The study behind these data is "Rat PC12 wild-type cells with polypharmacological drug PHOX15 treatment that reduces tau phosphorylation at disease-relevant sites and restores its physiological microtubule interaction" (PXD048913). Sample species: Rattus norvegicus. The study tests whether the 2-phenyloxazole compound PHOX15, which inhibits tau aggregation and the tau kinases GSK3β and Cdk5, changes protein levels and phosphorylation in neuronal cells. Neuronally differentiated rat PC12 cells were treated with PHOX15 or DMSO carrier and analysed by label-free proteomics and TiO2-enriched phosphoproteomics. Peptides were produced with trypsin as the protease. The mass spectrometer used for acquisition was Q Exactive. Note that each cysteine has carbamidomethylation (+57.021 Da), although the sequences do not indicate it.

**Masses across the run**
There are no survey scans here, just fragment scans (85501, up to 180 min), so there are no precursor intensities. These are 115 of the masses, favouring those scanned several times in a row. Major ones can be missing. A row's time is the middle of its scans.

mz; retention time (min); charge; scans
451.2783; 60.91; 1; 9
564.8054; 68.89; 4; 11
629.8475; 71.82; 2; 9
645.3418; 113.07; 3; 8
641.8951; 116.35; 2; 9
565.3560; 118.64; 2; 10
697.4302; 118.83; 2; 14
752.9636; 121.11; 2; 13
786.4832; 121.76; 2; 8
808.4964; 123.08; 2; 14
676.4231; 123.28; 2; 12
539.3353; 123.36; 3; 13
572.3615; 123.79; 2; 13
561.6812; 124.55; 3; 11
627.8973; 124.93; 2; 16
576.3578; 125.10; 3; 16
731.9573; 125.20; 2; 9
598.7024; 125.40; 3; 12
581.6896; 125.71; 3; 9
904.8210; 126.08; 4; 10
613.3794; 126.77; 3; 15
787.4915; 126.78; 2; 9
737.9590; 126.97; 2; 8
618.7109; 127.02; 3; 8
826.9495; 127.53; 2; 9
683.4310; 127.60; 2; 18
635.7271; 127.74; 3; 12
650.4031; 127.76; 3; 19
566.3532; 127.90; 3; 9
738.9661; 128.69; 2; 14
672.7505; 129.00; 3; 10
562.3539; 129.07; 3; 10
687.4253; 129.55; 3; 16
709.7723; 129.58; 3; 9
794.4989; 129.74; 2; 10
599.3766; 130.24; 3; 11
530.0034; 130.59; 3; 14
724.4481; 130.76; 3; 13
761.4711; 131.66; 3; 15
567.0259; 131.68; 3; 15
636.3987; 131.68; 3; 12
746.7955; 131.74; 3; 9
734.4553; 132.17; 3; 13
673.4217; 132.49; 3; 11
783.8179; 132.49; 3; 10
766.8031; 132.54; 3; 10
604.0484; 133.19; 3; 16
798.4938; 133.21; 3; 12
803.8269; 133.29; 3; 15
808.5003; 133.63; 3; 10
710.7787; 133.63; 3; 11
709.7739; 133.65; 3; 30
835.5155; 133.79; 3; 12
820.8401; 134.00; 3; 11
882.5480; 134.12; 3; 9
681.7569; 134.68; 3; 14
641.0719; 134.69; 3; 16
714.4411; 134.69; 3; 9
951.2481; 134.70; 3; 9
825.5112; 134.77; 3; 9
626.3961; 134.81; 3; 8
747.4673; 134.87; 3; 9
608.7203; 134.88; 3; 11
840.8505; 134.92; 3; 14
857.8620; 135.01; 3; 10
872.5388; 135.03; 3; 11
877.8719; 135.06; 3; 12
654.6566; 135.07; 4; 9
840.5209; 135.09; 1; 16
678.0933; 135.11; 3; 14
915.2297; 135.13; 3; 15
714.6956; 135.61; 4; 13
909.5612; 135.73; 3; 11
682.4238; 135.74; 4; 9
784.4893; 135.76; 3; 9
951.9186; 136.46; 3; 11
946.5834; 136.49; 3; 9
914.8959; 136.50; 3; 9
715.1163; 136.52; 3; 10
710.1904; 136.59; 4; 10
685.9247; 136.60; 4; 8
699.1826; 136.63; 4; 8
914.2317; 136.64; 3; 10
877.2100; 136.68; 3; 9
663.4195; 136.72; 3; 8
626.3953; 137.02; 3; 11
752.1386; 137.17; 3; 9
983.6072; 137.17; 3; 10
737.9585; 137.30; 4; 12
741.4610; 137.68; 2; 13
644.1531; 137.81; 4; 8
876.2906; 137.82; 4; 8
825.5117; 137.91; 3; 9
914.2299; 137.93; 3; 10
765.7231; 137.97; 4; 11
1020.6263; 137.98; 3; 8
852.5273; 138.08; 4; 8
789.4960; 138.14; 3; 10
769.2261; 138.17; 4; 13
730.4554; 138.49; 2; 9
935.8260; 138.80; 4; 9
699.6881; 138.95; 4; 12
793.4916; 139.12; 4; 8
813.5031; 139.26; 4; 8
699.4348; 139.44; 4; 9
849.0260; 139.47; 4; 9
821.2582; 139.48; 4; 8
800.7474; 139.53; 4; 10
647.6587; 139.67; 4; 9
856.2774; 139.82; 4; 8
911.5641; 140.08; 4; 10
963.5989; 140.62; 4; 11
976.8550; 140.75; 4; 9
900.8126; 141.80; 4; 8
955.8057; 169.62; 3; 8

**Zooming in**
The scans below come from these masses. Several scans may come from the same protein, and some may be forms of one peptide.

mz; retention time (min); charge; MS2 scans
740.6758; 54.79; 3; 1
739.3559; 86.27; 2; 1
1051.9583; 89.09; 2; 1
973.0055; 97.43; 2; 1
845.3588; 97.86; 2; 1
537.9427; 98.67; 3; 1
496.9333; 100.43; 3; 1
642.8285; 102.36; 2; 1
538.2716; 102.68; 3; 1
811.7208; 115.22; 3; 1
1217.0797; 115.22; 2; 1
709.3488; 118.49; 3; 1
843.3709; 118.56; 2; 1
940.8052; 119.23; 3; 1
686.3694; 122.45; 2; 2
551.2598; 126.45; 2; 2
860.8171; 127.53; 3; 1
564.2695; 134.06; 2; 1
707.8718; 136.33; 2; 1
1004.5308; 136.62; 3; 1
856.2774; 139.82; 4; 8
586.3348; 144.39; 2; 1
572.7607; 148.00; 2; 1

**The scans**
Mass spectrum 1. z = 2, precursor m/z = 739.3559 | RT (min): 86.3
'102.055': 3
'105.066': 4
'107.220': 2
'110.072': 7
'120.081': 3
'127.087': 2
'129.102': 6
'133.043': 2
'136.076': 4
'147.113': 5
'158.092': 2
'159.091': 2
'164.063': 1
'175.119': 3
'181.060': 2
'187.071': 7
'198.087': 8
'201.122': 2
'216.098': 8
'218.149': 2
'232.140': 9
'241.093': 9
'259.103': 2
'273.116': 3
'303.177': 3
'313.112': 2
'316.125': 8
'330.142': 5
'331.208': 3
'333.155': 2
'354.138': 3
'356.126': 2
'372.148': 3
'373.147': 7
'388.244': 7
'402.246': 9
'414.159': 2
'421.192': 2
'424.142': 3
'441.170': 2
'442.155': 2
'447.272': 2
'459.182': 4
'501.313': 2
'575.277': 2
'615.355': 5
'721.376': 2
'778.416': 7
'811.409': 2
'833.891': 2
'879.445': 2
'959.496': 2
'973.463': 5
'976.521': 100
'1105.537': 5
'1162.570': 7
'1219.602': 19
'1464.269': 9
Annotated peaks:
y1 +R	175.119
y2 +G	232.140
y3 +V	331.208
y4 +A	402.246
y5 +V	501.313
y6 +N	615.355
y7 +Y	778.416
y9 +PT	976.521
y11 +GE	1162.570
y12 +G	1219.602
b2 +(carb)-SQ	259.103
b3 +G	316.125
b4 +G	373.147
y1-NH3	158.092
y9-NH3	959.496
b2-H2O	241.093
int. GE	187.071
int. QGGE	372.148
int. PTYNV	575.277
Imm-E	102.055
Imm-Y	136.076
Top hit: (carb)-SQGGEPTYNVAVGR, probability 90%

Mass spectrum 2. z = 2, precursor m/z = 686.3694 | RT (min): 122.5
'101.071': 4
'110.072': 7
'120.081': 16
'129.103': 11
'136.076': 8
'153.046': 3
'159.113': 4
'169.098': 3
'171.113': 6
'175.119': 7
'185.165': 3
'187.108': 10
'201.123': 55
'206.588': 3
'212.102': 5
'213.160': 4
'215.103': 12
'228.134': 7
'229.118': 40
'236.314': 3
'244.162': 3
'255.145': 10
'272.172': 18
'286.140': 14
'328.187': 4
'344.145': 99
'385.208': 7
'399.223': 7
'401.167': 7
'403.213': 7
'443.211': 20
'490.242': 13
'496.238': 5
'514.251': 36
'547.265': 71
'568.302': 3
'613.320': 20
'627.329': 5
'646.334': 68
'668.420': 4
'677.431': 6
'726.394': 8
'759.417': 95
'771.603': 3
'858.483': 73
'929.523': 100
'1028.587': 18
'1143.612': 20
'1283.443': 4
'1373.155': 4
Annotated peaks:
y1 +R	175.119
y2 +P	272.172
y3 +M	403.213
y4 +S	490.242
y5 +G	547.265
y6 +V	646.334
y7 +L	759.417
y8 +V	858.483
y9 +A	929.523
y10 +V	1028.587
y11 +D	1143.612
b2 +DL	229.118
b3 +D	344.145
b4 +V	443.211
b5 +A	514.251
b6 +V	613.320
b7 +L	726.394
y2-NH3	255.145
b5-H2O	496.238
a2	201.123
int. VA	171.113
int. VL-CO	185.165
int. DV-CO	187.108
int. VL	213.160
int. DV	215.103
int. DVA	286.140
int. LDV	328.187
int. DVAV	385.208
int. LDVA	399.223
Top hit: DLDVAVLVGSMPR, probability 99%

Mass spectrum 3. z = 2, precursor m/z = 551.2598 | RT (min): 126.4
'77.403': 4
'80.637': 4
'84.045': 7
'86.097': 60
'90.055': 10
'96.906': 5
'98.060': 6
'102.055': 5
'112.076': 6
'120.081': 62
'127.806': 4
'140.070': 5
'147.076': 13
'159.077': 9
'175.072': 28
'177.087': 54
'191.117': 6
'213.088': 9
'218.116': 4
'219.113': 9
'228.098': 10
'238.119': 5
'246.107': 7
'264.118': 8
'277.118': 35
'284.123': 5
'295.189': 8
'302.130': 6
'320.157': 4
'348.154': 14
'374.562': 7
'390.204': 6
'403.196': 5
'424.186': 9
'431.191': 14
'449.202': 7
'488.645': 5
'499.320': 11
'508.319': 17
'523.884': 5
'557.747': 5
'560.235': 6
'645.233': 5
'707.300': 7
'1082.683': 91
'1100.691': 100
Annotated peaks:
y1 +A	90.055
y2 +S	177.087
y3 +S	264.118
b3 +ETA	302.130
b4 +F	449.202
y2-H2O	159.077
y3-H2O	246.107
b2-H2O	213.088
b3-H2O	284.123
b4-H2O	431.191
b5-H2O	560.235
b6-H2O	707.300
a1	102.055
int. TAF	320.157
int. AFE	348.154
int. EFL	390.204
int. FEF	424.186
Imm-E-H2O	84.045
Imm-L/I	86.097
Imm-F	120.081
Top hit: ETAFEFLSSA, probability 99%

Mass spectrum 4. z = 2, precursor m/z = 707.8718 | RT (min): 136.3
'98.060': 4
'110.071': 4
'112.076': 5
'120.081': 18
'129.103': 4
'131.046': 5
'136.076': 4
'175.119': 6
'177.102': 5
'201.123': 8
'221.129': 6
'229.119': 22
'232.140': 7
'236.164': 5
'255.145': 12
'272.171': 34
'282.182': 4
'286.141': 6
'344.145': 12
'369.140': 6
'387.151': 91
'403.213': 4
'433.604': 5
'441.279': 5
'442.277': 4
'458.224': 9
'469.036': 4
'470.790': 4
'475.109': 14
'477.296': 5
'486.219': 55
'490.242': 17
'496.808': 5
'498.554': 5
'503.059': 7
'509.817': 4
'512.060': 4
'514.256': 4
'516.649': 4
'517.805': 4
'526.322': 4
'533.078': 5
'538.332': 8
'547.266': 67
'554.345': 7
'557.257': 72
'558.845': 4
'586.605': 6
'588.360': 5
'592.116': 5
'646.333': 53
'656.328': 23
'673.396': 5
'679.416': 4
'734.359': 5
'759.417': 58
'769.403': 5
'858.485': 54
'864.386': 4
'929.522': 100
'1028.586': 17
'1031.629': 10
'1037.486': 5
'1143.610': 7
Relative to scan 2, the neutral mass is about 43.00 Da heavier. The peaks in common include scan 2's y4, y5, y6, y7, y8, y9, y10 and y11. Moved by the same mass: that scan's b3 to 387.151, b4 to 486.219, b5 to 557.257, b6 to 656.328, b7 to 769.403.
Annotated peaks:
y1 +R	175.119
y2 +P	272.171
y3 +M	403.213
y4 +S	490.242
y5 +G	547.266
y6 +V	646.333
y7 +L	759.417
y8 +V	858.485
y9 +A	929.522
y10 +V	1028.586
y11 +D	1143.610
b3 +(carb)-DLD	387.151
b4 +V	486.219
b5 +A	557.257
b6 +V	656.328
b7 +L	769.403
y2-NH3	255.145
b3-H2O	369.140
a1	131.046
a4	458.224
int. LD-CO	201.123
int. LD	229.119
int. DVA	286.141
Top hit: (carb)-DLDVAVLVGSMPR, probability 85%

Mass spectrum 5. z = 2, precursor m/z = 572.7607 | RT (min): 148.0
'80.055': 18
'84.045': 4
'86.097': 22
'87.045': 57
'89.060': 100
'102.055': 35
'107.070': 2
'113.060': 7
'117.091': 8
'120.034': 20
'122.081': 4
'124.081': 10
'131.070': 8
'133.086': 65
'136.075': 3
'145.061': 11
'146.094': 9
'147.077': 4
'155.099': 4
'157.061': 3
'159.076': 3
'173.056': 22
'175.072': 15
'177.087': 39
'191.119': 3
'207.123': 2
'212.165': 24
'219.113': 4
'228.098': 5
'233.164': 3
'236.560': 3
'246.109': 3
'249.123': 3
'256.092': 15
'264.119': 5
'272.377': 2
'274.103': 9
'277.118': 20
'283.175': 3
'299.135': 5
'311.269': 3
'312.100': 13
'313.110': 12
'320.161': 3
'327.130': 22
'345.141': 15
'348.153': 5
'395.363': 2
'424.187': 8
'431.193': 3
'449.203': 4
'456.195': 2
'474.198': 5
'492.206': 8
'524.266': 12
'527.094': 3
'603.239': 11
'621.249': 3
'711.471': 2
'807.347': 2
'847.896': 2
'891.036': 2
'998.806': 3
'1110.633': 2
Against scan 3, this peptide measures about 43.00 Da heavier. Recurring here: scan 3's y2 and y3. Moved by the same mass: that scan's b3 to 345.141, b4 to 492.206.
Annotated peaks:
y2 +SA	177.087
y3 +S	264.119
y5 +FL	524.266
b1 +(carb)-E	173.056
b2 +T	274.103
b3 +A	345.141
b4 +F	492.206
b5 +E	621.249
y2-H2O	159.076
b2-H2O	256.092
b3-H2O	327.130
b4-H2O	474.198
b5-H2O	603.239
a1	145.061
a2	246.109
int. TAF	320.161
int. AFE	348.153
int. FEF	424.187
int. TAFE	449.203
Imm-E-H2O	84.045
Imm-L/I	86.097
Imm-E	102.055
Top hit: (carb)-ETAFEFLSSA, probability 90%

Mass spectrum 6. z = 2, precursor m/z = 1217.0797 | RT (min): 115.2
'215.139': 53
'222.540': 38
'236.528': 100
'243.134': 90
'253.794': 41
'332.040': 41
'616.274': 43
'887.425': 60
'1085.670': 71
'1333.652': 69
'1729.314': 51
Annotated peaks:
y7	887.425
y11	1333.652
b2 +IE	243.134
a2	215.139
Top hit: IEIDNGDELTADFLYDEVHPK, probability 60%

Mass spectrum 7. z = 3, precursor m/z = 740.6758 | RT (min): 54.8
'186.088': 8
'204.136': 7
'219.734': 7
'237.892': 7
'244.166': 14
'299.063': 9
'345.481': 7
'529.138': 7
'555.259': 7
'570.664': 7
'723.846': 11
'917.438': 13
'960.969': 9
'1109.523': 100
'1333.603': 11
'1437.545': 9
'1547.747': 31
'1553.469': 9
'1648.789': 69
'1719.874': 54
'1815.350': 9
Annotated peaks:
y12	1109.523
y12²⁺	555.259
y14 +SH	1333.603
y15²⁺ +L	723.846
y16 +T	1547.747
y17 +T	1648.789
y19²⁺ +NA	917.438
y20²⁺ +S	960.969
b3 +AGG	186.088
Top hit: AGGGGSNATTLSHPGFGTSAGSSNK, probability 90%

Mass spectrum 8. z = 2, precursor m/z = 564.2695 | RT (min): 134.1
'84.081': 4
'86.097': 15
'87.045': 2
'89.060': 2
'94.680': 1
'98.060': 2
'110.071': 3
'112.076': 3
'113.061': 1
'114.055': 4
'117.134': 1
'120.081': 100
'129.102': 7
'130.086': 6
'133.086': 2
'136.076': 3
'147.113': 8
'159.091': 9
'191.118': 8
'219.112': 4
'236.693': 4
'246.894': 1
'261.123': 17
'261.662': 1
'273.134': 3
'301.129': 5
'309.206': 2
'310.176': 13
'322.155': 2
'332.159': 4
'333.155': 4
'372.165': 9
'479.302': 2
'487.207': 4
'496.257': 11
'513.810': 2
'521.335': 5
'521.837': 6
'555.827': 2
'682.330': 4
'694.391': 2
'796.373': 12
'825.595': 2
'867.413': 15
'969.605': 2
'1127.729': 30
Annotated peaks:
y1 +K	147.113
y2 +Y	310.176
y3 +W	496.257
y4 +W	682.330
y5 +N	796.373
y6 +A	867.413
b1 +(ac)-A	114.055
b2 +F	261.123
b3 +A	332.159
y1-H2O	129.102
y1-NH3	130.086
y4-NH3²⁺	333.155
int. FA-CO	191.118
int. FA	219.112
int. NW-CO	273.134
int. NW	301.129
int. ANW	372.165
int. NWW	487.207
Imm-K-NH3	84.081
Imm-F	120.081
Imm-Y	136.076
Imm-W	159.091
Top hit: (ac)-AFANWWYK, probability 99%

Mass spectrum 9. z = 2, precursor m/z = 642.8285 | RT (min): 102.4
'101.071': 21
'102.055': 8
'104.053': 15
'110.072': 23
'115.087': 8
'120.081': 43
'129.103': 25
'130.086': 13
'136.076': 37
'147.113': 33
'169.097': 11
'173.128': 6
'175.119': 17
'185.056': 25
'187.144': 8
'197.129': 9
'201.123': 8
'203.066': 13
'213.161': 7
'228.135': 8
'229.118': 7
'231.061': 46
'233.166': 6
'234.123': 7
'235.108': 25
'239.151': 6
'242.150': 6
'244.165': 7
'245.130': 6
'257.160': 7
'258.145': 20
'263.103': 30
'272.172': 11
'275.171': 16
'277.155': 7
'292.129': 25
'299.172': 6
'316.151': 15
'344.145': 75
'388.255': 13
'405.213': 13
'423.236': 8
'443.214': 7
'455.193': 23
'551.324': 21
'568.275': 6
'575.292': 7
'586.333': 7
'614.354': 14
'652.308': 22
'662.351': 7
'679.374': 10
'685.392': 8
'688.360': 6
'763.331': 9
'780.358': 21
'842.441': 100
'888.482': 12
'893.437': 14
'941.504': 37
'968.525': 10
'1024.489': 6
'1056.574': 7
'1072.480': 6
Annotated peaks:
y1 +K	147.113
y2 +Q	275.171
y3 +L	388.255
y4 +Y	551.324
y5 +Q	679.374
y6 +Y	842.441
y7 +V	941.504
b2 +DD	231.061
b3 +L	344.145
b4 +V	443.214
y1-H2O	129.103
y1-NH3	130.086
y2-H2O	257.160
y2-NH3	258.145
y5-NH3	662.351
a2	203.066
a3	316.151
int. DL-CO	201.123
int. LV	213.161
int. DL	229.118
int. LQ	242.150
int. YL	277.155
int. YQ	292.129
int. QYL	405.213
int. YQY	455.193
int. YQYL	568.275
Imm-Q	101.071
Imm-Y	136.076
Top hit: DDLVYQYLQK, probability 99%
Probably mixed in: DFMIQGGDFTR [z=2] - y1 175.119, b2 263.103, y3 423.236, y6 652.308, y7 780.358, y9 1024.489

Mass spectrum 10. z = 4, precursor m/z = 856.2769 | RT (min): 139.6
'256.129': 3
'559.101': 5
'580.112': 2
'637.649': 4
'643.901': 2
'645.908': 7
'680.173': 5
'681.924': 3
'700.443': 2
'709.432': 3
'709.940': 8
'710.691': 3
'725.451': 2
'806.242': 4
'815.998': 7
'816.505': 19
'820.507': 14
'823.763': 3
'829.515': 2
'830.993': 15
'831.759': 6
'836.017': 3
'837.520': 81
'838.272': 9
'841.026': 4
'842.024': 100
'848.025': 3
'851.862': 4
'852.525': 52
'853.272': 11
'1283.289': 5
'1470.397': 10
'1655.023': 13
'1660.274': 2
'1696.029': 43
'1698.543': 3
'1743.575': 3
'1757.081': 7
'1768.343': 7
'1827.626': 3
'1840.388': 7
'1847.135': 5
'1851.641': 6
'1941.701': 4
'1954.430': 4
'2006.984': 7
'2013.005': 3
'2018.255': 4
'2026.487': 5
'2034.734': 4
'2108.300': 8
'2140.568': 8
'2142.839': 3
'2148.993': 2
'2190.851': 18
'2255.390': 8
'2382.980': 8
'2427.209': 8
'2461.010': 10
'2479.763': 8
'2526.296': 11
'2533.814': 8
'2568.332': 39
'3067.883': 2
Annotated peaks: none made
Top hit: no reliable match

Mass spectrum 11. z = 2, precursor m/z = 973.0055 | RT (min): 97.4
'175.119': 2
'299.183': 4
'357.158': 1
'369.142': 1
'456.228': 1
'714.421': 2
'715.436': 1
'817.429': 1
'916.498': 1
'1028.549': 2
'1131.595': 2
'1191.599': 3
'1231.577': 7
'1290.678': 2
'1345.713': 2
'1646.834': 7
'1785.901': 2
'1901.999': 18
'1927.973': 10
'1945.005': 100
Annotated peaks:
y1 +R	175.119
y6	714.421
y10	1028.549
y11 +Y	1191.599
y12 +V	1290.678
y15 +PCV	1646.834
b2 +(carb)-VR	299.183
b11	1231.577
y16-NH3	1785.901
p	1945.005
Top hit: (carb)-VRPCVVYGGAEIGQQIR, probability 40%

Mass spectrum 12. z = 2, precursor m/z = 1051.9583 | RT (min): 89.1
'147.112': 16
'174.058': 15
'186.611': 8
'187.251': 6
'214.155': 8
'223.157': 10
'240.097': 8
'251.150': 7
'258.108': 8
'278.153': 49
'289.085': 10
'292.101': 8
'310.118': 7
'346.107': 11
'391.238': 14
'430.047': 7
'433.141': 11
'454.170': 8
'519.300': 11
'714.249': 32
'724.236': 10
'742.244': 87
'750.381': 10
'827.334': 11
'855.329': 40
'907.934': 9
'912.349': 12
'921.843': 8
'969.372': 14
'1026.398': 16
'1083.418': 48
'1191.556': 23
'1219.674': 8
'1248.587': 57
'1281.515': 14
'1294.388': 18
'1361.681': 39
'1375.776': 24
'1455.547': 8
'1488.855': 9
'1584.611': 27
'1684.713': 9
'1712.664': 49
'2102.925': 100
Annotated peaks:
y1 +K	147.112
y2 +M	278.153
y3 +I	391.238
y4 +Q	519.300
y12	1191.556
y13 +G	1248.587
y14 +L	1361.681
y19²⁺	907.934
b1 +(ac)-M	174.058
b2 +D	289.085
b3 +G	346.107
b4 +S	433.141
b7 +GDH	742.244
b8 +L	855.329
b9 +G	912.349
b10 +G	969.372
b11 +G	1026.398
b12 +G	1083.418
b14 +PT	1281.515
b17 +SSE	1584.611
b18 +Q	1712.664
b7-H2O	724.236
a7	714.249
a8	827.334
int. HL-CO	223.157
int. EQ-H2O	240.097
int. HL	251.150
int. EQ	258.108
Top hit: (ac)-MDGSGDHLGGGGPTSSEQIMK, probability 99%

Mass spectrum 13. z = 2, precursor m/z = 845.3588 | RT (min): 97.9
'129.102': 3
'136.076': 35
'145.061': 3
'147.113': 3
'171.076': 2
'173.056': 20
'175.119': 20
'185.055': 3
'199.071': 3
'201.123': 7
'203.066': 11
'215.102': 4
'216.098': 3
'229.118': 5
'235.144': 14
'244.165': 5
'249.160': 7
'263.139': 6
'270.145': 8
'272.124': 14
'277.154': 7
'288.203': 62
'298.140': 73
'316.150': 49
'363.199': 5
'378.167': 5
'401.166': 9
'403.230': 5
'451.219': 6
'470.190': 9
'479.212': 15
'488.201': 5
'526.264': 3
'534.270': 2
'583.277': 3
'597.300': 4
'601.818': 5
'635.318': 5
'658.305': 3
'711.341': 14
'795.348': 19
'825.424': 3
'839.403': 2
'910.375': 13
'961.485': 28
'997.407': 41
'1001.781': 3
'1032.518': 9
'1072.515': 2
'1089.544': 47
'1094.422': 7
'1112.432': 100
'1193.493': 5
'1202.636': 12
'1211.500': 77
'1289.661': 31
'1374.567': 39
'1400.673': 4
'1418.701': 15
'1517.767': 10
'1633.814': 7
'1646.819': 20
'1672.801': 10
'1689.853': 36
Annotated peaks:
y1 +R	175.119
y2 +I	288.203
y3 +D	403.230
y4 +M	534.270
y5 +T	635.318
y6 +C	795.348
y7 +D	910.375
y8 +S	997.407
y9 +D	1112.432
y10 +V	1211.500
y11 +Y	1374.567
b2 +DS	203.066
b3 +L	316.150
b4 +Y	479.212
y9-H2O	1094.422
y10-H2O	1193.493
b2-H2O	185.055
b3-H2O	298.140
a4	451.219
int. SL	201.123
int. VD	215.102
int. DI	229.118
int. YV-CO	235.144
int. LY-CO	249.160
int. YV	263.139
int. LY	277.154
int. YVD	378.167
Imm-Y	136.076
Top hit: DSLYVDSDCTMDIR, probability 99%

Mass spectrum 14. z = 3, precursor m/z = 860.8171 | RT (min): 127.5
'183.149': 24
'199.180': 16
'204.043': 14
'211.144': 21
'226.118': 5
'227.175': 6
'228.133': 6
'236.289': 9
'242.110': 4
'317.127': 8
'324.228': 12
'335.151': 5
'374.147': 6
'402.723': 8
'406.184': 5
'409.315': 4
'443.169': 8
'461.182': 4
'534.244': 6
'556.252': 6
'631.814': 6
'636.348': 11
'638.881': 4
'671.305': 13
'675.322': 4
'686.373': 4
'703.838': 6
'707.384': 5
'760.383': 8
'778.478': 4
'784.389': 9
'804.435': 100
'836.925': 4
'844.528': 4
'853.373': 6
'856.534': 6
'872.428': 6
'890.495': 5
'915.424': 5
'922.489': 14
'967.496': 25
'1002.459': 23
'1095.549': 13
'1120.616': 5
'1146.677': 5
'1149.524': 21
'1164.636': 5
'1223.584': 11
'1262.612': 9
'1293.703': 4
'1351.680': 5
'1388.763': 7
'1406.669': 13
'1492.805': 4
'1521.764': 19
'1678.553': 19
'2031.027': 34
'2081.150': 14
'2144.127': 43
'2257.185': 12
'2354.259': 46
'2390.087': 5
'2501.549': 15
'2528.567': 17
Annotated peaks:
y6	636.348
y7 +A	707.384
y8 +P	804.435
y8²⁺	402.723
y9 +Y	967.496
y10 +Q	1095.549
y12 +QQ	1351.680
y14 +GL	1521.764
y19	2031.027
y20 +L	2144.127
y21 +L	2257.185
y22 +P	2354.259
b2 +LL	227.175
b3 +P	324.228
y21-NH3²⁺	1120.616
a2	199.180
int. LP-CO	183.149
int. LP	211.144
int. GVA	228.133
Top hit: LLPLLTSALHGLQQQYPAFSGVAR, probability 90%

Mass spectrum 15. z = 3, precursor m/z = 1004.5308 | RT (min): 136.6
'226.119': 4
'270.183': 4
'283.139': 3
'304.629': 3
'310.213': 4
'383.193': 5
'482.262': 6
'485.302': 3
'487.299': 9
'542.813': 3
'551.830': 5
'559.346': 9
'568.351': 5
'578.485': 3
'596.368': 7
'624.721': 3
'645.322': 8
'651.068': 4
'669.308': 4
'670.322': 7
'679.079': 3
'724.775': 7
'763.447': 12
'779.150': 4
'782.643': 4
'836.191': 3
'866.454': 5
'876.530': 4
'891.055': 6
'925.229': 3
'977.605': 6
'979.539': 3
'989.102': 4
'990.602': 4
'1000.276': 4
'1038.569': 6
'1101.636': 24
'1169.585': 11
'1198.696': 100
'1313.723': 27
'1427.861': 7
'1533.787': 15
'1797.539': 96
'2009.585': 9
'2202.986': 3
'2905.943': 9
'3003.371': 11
Annotated peaks:
y4	487.299
y6 +YL	763.447
y7 +L	876.530
y9 +PQ	1101.636
y10 +P	1198.696
y11 +D	1313.723
b3 +GLV	270.183
b12	1169.585
y9-NH3²⁺	542.813
b5-H2O	482.262
int. PQ	226.119
int. PVL	310.213
int. PVLGYD	645.322
Top hit: GLVTEPGPSSLMPVLGYDPPQLYLAQLR, probability 90%

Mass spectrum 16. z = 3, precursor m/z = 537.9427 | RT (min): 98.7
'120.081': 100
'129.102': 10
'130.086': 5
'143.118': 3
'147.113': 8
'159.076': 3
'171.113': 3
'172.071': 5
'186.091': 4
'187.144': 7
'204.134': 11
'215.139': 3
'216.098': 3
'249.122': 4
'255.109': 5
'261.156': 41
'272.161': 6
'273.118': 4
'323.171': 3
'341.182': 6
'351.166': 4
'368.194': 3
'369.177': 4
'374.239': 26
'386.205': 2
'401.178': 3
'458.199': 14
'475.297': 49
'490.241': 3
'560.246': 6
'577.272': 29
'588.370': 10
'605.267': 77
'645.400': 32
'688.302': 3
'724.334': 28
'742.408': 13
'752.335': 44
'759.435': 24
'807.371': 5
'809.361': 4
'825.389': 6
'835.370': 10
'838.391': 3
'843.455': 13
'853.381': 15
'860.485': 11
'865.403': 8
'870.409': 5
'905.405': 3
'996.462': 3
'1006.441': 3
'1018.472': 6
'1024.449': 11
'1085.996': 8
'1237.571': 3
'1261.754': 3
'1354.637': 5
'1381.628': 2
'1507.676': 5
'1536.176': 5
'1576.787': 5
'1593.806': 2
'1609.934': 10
Annotated peaks:
y1 +K	147.113
y2 +G	204.134
y3 +G	261.156
y4 +L	374.239
y6 +LT	588.370
y8 +NG	759.435
y9 +T	860.485
b3 +DRE	401.178
b4 +G	458.199
b5 +F	605.267
b6 +F	752.335
b7 +T	853.381
b9 +NG	1024.449
y1-H2O	129.102
y1-NH3	130.086
y8-NH3	742.408
y9-NH3	843.455
b2-NH3	255.109
b7-H2O	835.370
b9-H2O	1006.441
a5	577.272
a7	825.389
int. GL-CO	143.118
int. GL	171.113
int. NG	172.071
int. LT-CO	187.144
int. LT	215.139
int. TN	216.098
int. FT	249.122
int. GLT	272.161
int. TNG	273.118
int. TNGL	386.205
int. REGF	490.241
Imm-F	120.081
Top hit: DREGFFTNGLTLGGK, probability 99%

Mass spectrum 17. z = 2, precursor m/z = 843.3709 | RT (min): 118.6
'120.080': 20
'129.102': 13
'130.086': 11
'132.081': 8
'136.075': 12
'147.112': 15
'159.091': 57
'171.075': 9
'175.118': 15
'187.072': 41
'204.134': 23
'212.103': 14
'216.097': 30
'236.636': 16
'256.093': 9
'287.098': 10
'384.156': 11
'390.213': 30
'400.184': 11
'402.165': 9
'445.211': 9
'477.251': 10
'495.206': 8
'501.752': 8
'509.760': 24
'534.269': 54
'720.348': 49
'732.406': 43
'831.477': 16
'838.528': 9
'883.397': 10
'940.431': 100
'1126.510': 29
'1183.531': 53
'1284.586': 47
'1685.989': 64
Annotated peaks:
y1 +K	147.112
y2 +G	204.134
y3 +W	390.213
y4 +S	477.251
y5 +G	534.269
y6 +W	720.348
y7 +Y	883.397
y8 +G	940.431
y9 +W	1126.510
y10 +G	1183.531
y11 +T	1284.586
b2 +DA	187.072
b4 +SQ	402.165
y1-H2O	129.102
y1-NH3	130.086
b3-H2O	256.093
b4-H2O	384.156
int. SQ	216.097
Imm-Y	136.075
Imm-W	159.091
Top hit: DASQTGWGYWGSWGK, probability 99%

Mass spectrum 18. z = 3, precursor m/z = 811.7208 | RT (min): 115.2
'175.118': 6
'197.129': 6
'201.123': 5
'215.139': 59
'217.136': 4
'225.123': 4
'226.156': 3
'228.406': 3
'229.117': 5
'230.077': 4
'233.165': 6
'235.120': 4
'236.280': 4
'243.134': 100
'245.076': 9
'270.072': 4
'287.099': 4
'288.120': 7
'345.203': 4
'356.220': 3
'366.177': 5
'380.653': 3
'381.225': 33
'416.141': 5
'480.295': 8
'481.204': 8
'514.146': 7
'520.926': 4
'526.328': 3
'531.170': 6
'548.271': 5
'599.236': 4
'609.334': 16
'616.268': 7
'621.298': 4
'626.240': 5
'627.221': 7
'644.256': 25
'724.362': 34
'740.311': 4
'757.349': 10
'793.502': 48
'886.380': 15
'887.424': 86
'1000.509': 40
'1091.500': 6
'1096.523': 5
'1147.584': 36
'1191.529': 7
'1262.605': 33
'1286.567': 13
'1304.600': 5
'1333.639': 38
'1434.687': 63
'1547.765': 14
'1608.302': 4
Annotated peaks:
y3 +HPK	381.225
y4 +V	480.295
y5 +E	609.334
y6 +D	724.362
y7 +Y	887.424
y8 +L	1000.509
y9 +F	1147.584
y10 +D	1262.605
y11 +A	1333.639
y12 +T	1434.687
y13 +L	1547.765
b2 +IE	243.134
b3 +I	356.220
b8	886.380
b12	1286.567
y2-H2O	226.156
b2-H2O	225.123
b7-NH3	740.311
a2	215.139
int. ID-CO	201.123
int. ID	229.117
int. DN	230.077
int. HP	235.120
int. DE	245.076
int. DNG	287.099
int. TAD	288.120
int. EVH	366.177
int. NGDE	416.141
int. DEVH	481.204
Top hit: IEIDNGDELTADFLYDEVHPK, probability 99%

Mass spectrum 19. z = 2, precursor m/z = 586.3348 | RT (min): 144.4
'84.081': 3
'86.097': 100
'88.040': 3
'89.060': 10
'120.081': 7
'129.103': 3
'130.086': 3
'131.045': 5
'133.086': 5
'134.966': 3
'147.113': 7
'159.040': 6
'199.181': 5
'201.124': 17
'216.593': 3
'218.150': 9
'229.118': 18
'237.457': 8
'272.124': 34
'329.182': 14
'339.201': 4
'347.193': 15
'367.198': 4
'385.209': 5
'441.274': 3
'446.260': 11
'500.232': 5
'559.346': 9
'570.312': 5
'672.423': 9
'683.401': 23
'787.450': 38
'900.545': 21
Annotated peaks:
y1 +K	147.113
y2 +A	218.150
y3 +E	347.193
y4 +V	446.260
y5 +L	559.346
y6 +L	672.423
y7 +D	787.450
y8 +L	900.545
b1 +(carb)-D	159.040
b2 +L	272.124
b3 +L	385.209
b4 +D	500.232
y1-H2O	129.103
y1-NH3	130.086
y2-NH3	201.124
y3-H2O	329.182
b3-H2O	367.198
a1	131.045
int. LD	229.118
int. DLLV	441.274
Imm-K-NH3	84.081
Imm-L/I	86.097
Imm-D	88.040
Top hit: (carb)-DLLDLLVEAK, probability 85%

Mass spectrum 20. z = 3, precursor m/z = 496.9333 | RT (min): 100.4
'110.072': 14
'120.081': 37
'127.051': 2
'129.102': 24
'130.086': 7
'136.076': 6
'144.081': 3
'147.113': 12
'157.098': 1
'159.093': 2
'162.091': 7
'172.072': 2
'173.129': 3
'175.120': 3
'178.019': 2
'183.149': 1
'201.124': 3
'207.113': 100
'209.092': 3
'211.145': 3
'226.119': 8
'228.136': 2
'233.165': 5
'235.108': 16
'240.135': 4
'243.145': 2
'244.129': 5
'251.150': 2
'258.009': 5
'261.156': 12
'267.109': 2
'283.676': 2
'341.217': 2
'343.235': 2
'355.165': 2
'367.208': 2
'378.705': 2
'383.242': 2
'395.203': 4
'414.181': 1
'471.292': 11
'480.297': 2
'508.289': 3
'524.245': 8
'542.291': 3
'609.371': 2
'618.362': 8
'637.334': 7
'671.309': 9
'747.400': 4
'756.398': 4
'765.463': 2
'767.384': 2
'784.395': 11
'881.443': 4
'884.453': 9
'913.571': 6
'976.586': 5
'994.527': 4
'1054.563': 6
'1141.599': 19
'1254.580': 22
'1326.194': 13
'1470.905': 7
Annotated peaks:
y1 +K	147.113
y2 +N	261.156
y4 +PL	471.292
y5 +F	618.362
y6 +E	747.400
y7 +H	884.453
y9 +GL	1054.563
y10 +S	1141.599
b2 +SF	235.108
y1-H2O	129.102
y1-NH3	130.086
y2-H2O	243.145
y2-NH3	244.129
a2	207.113
int. LS-CO	173.129
int. PL-CO	183.149
int. LS	201.124
int. PL	211.145
int. LN	228.136
int. LH	251.150
int. HE	267.109
int. SGLH	395.203
Imm-H	110.072
Imm-F	120.081
Top hit: SFLSGLHEFPLNK, probability 99%

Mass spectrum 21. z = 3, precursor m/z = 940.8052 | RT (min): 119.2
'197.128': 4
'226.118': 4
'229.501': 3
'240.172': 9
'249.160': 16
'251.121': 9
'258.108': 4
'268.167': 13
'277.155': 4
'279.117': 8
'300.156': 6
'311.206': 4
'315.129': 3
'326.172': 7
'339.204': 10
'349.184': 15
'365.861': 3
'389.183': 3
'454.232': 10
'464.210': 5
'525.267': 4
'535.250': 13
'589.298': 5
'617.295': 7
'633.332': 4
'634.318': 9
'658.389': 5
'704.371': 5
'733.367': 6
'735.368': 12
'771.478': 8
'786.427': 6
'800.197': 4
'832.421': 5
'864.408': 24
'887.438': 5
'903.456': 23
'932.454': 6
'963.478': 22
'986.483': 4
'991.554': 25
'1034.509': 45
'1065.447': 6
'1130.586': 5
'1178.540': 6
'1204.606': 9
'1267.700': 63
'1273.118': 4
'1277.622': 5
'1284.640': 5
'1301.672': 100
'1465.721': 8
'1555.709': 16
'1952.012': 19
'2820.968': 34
Annotated peaks:
y3 +SSR	349.184
y4 +D	464.210
y5 +A	535.250
y6 +V	634.318
y7 +T	735.368
y8 +E	864.408
y9 +V	963.478
y10 +A	1034.509
y12 +GI	1204.606
y13 +P	1301.672
b6	633.332
b7 +A	704.371
b8 +Q	832.421
b9 +A	903.456
y6-NH3	617.295
y11-NH3	1130.586
y13-NH3	1284.640
y19-NH3²⁺	986.483
b3-H2O	226.118
int. PV	197.128
int. EQ	258.108
int. APV	268.167
int. GEL	300.156
int. PVE	326.172
int. PGIA	339.204
int. QYP	389.183
int. PVEQ	454.232
Top hit: VSGELFAQAPVEQYPGIAVETVADSSR, probability 99%

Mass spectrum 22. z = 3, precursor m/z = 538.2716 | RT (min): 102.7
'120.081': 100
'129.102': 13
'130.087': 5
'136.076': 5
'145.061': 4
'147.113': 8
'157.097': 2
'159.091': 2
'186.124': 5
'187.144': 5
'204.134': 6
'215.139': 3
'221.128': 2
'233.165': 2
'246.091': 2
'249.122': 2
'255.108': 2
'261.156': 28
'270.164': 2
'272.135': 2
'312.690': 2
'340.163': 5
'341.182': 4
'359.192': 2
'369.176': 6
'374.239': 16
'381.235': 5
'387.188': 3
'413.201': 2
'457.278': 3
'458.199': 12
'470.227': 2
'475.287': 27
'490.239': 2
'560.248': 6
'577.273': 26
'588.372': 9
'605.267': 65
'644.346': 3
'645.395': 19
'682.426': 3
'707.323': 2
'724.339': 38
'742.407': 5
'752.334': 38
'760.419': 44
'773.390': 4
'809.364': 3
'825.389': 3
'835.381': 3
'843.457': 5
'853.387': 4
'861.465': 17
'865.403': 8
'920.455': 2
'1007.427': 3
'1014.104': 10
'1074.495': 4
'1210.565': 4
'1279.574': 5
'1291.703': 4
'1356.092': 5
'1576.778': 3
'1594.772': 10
Compared with scan 16, the neutral mass is about 0.99 Da heavier. Recurring here: scan 16's b5, b6, b7, y1, y2, y3, y4 and y6. Shifted by that mass: scan 16's y8 to 760.419, y9 to 861.465.
Annotated peaks:
y1 +K	147.113
y2 +G	204.134
y3 +G	261.156
y4 +L	374.239
y5 +T	475.287
y6 +L	588.372
y7 +G	645.395
y8 +N(deam)	760.419
y9 +T	861.465
b2 +DR	272.135
b4 +EG	458.199
b5 +F	605.267
b6 +F	752.334
b7 +T	853.387
y1-H2O	129.102
y1-NH3	130.087
y2-H2O	186.124
y5-H2O	457.278
y8-H2O	742.407
y9-H2O	843.457
b2-NH3	255.108
b7-H2O	835.381
b9-H2O	1007.427
a5	577.273
a6	724.339
a7	825.389
int. LT-CO	187.144
int. LT	215.139
int. FT-CO	221.128
int. FT	249.122
int. TN(deam)GL	387.188
int. REGF	490.239
Imm-F	120.081
Top hit: DREGFFTN(deam)GLTLGGK, probability 99%

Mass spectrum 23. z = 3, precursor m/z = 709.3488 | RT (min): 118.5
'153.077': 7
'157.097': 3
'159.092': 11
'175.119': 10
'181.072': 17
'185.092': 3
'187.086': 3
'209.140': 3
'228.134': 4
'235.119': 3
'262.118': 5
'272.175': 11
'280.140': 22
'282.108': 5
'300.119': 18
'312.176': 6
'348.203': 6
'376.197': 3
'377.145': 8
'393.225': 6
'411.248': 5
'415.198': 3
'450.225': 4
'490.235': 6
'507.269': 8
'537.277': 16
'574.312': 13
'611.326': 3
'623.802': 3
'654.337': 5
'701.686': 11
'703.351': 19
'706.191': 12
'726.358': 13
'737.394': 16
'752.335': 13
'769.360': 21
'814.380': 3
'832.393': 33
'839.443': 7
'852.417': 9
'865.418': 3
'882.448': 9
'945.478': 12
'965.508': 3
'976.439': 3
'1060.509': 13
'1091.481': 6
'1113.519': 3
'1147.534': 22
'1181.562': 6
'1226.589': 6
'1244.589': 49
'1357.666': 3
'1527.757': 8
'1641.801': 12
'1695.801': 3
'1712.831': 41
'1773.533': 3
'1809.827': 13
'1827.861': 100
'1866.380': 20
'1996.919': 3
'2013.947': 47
Annotated peaks:
y1 +R	175.119
y2 +H	312.176
y3 +V	411.248
y4 +Y	574.312
y5 +E	703.351
y6 +E	832.393
y7 +I	945.478
y8 +D	1060.509
y9 +S	1147.534
y10 +P	1244.589
y11 +L	1357.666
b1 +(carb)-H	181.072
b2 +V	280.140
b3 +I	393.225
b4 +N	507.269
b5 +F	654.337
b6 +D	769.360
b7 +L	882.448
b10 +PSD	1181.562
y6-H2O	814.380
y10-H2O	1226.589
b4-NH3	490.235
b6-NH3	752.335
b7-NH3	865.418
a1	153.077
int. PS-CO	157.097
int. PS	185.092
int. IN	228.134
int. NF	262.118
int. PSD-H2O	282.108
int. PSD	300.119
int. NFD	377.145
Top hit: (carb)-HVINFDLPSDIEEYVHR, probability 90%

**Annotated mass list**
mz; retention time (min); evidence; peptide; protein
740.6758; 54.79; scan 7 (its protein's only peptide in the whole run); AGGGGSNATTLSHPGFGTSAGSSNK; Brd2 (rests on one peptide)
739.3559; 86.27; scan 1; (carb)-SQGGEPTYNVAVGR; Pfn2
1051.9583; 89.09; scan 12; (ac)-MDGSGDHLGGGGPTSSEQIMK; Apoptosis regulator BAX (A6JB36)
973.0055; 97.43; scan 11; (carb)-VRPCVVYGGAEIGQQIR (only a guess); Ddx3x, if the peptide is right
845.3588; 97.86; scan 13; DSLYVDSDCTMDIR; Pfn2
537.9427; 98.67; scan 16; DREGFFTNGLTLGGK; Pfn2
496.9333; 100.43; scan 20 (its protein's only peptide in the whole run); SFLSGLHEFPLNK; Trmt6 (rests on one peptide)
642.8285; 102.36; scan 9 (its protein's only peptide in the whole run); DDLVYQYLQK; Nhlrc2 (rests on one peptide)
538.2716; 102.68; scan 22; DREGFFTN(deam)GLTLGGK; Pfn2
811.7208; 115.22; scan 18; IEIDNGDELTADFLYDEVHPK; Twf1
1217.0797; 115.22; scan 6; IEIDNGDELTADFLYDEVHPK (uncertain); Twf1, if the peptide is right
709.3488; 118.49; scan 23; (carb)-HVINFDLPSDIEEYVHR; Ddx3x
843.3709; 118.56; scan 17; DASQTGWGYWGSWGK; Fam114a2
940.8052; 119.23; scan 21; VSGELFAQAPVEQYPGIAVETVADSSR; Necap1
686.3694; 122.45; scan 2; DLDVAVLVGSMPR; Mdh1
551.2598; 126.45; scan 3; ETAFEFLSSA; Mdh1
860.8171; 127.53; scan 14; LLPLLTSALHGLQQQYPAFSGVAR; Nol6
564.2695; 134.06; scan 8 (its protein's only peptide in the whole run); (ac)-AFANWWYK; Cast (rests on one peptide)
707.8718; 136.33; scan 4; (carb)-DLDVAVLVGSMPR; Mdh1
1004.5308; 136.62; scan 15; GLVTEPGPSSLMPVLGYDPPQLYLAQLR; Nol6
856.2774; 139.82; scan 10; not assigned; -
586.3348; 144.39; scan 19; (carb)-DLLDLLVEAK; Ddx3x
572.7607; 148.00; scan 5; (carb)-ETAFEFLSSA; Mdh1

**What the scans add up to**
- Scans 1, 13, 16 and 22: 3 peptides of Profilin-2 (Pfn2, Q9EPC6). These scans cover residues 55-69, 76-89 and 92-105 of its 140 residues.
- Scans 2, 3, 4 and 5: 2 peptides of Malate dehydrogenase, cytoplasmic (Mdh1, O88989). These scans cover residues 80-92 and 325-334 of its 334 residues.
- Scans 14 and 15: 2 peptides of Nucleolar protein 6 (Nol6, A0A0G2QC27). These scans cover residues 833-856 and 1036-1063 of its 1146 residues.
- Scans 19 and 23: 2 peptides of RNA helicase (Ddx3x, D4ADE8). These scans cover residues 512-528 and 555-564 of its 662 residues. Scan 11 may belong here too.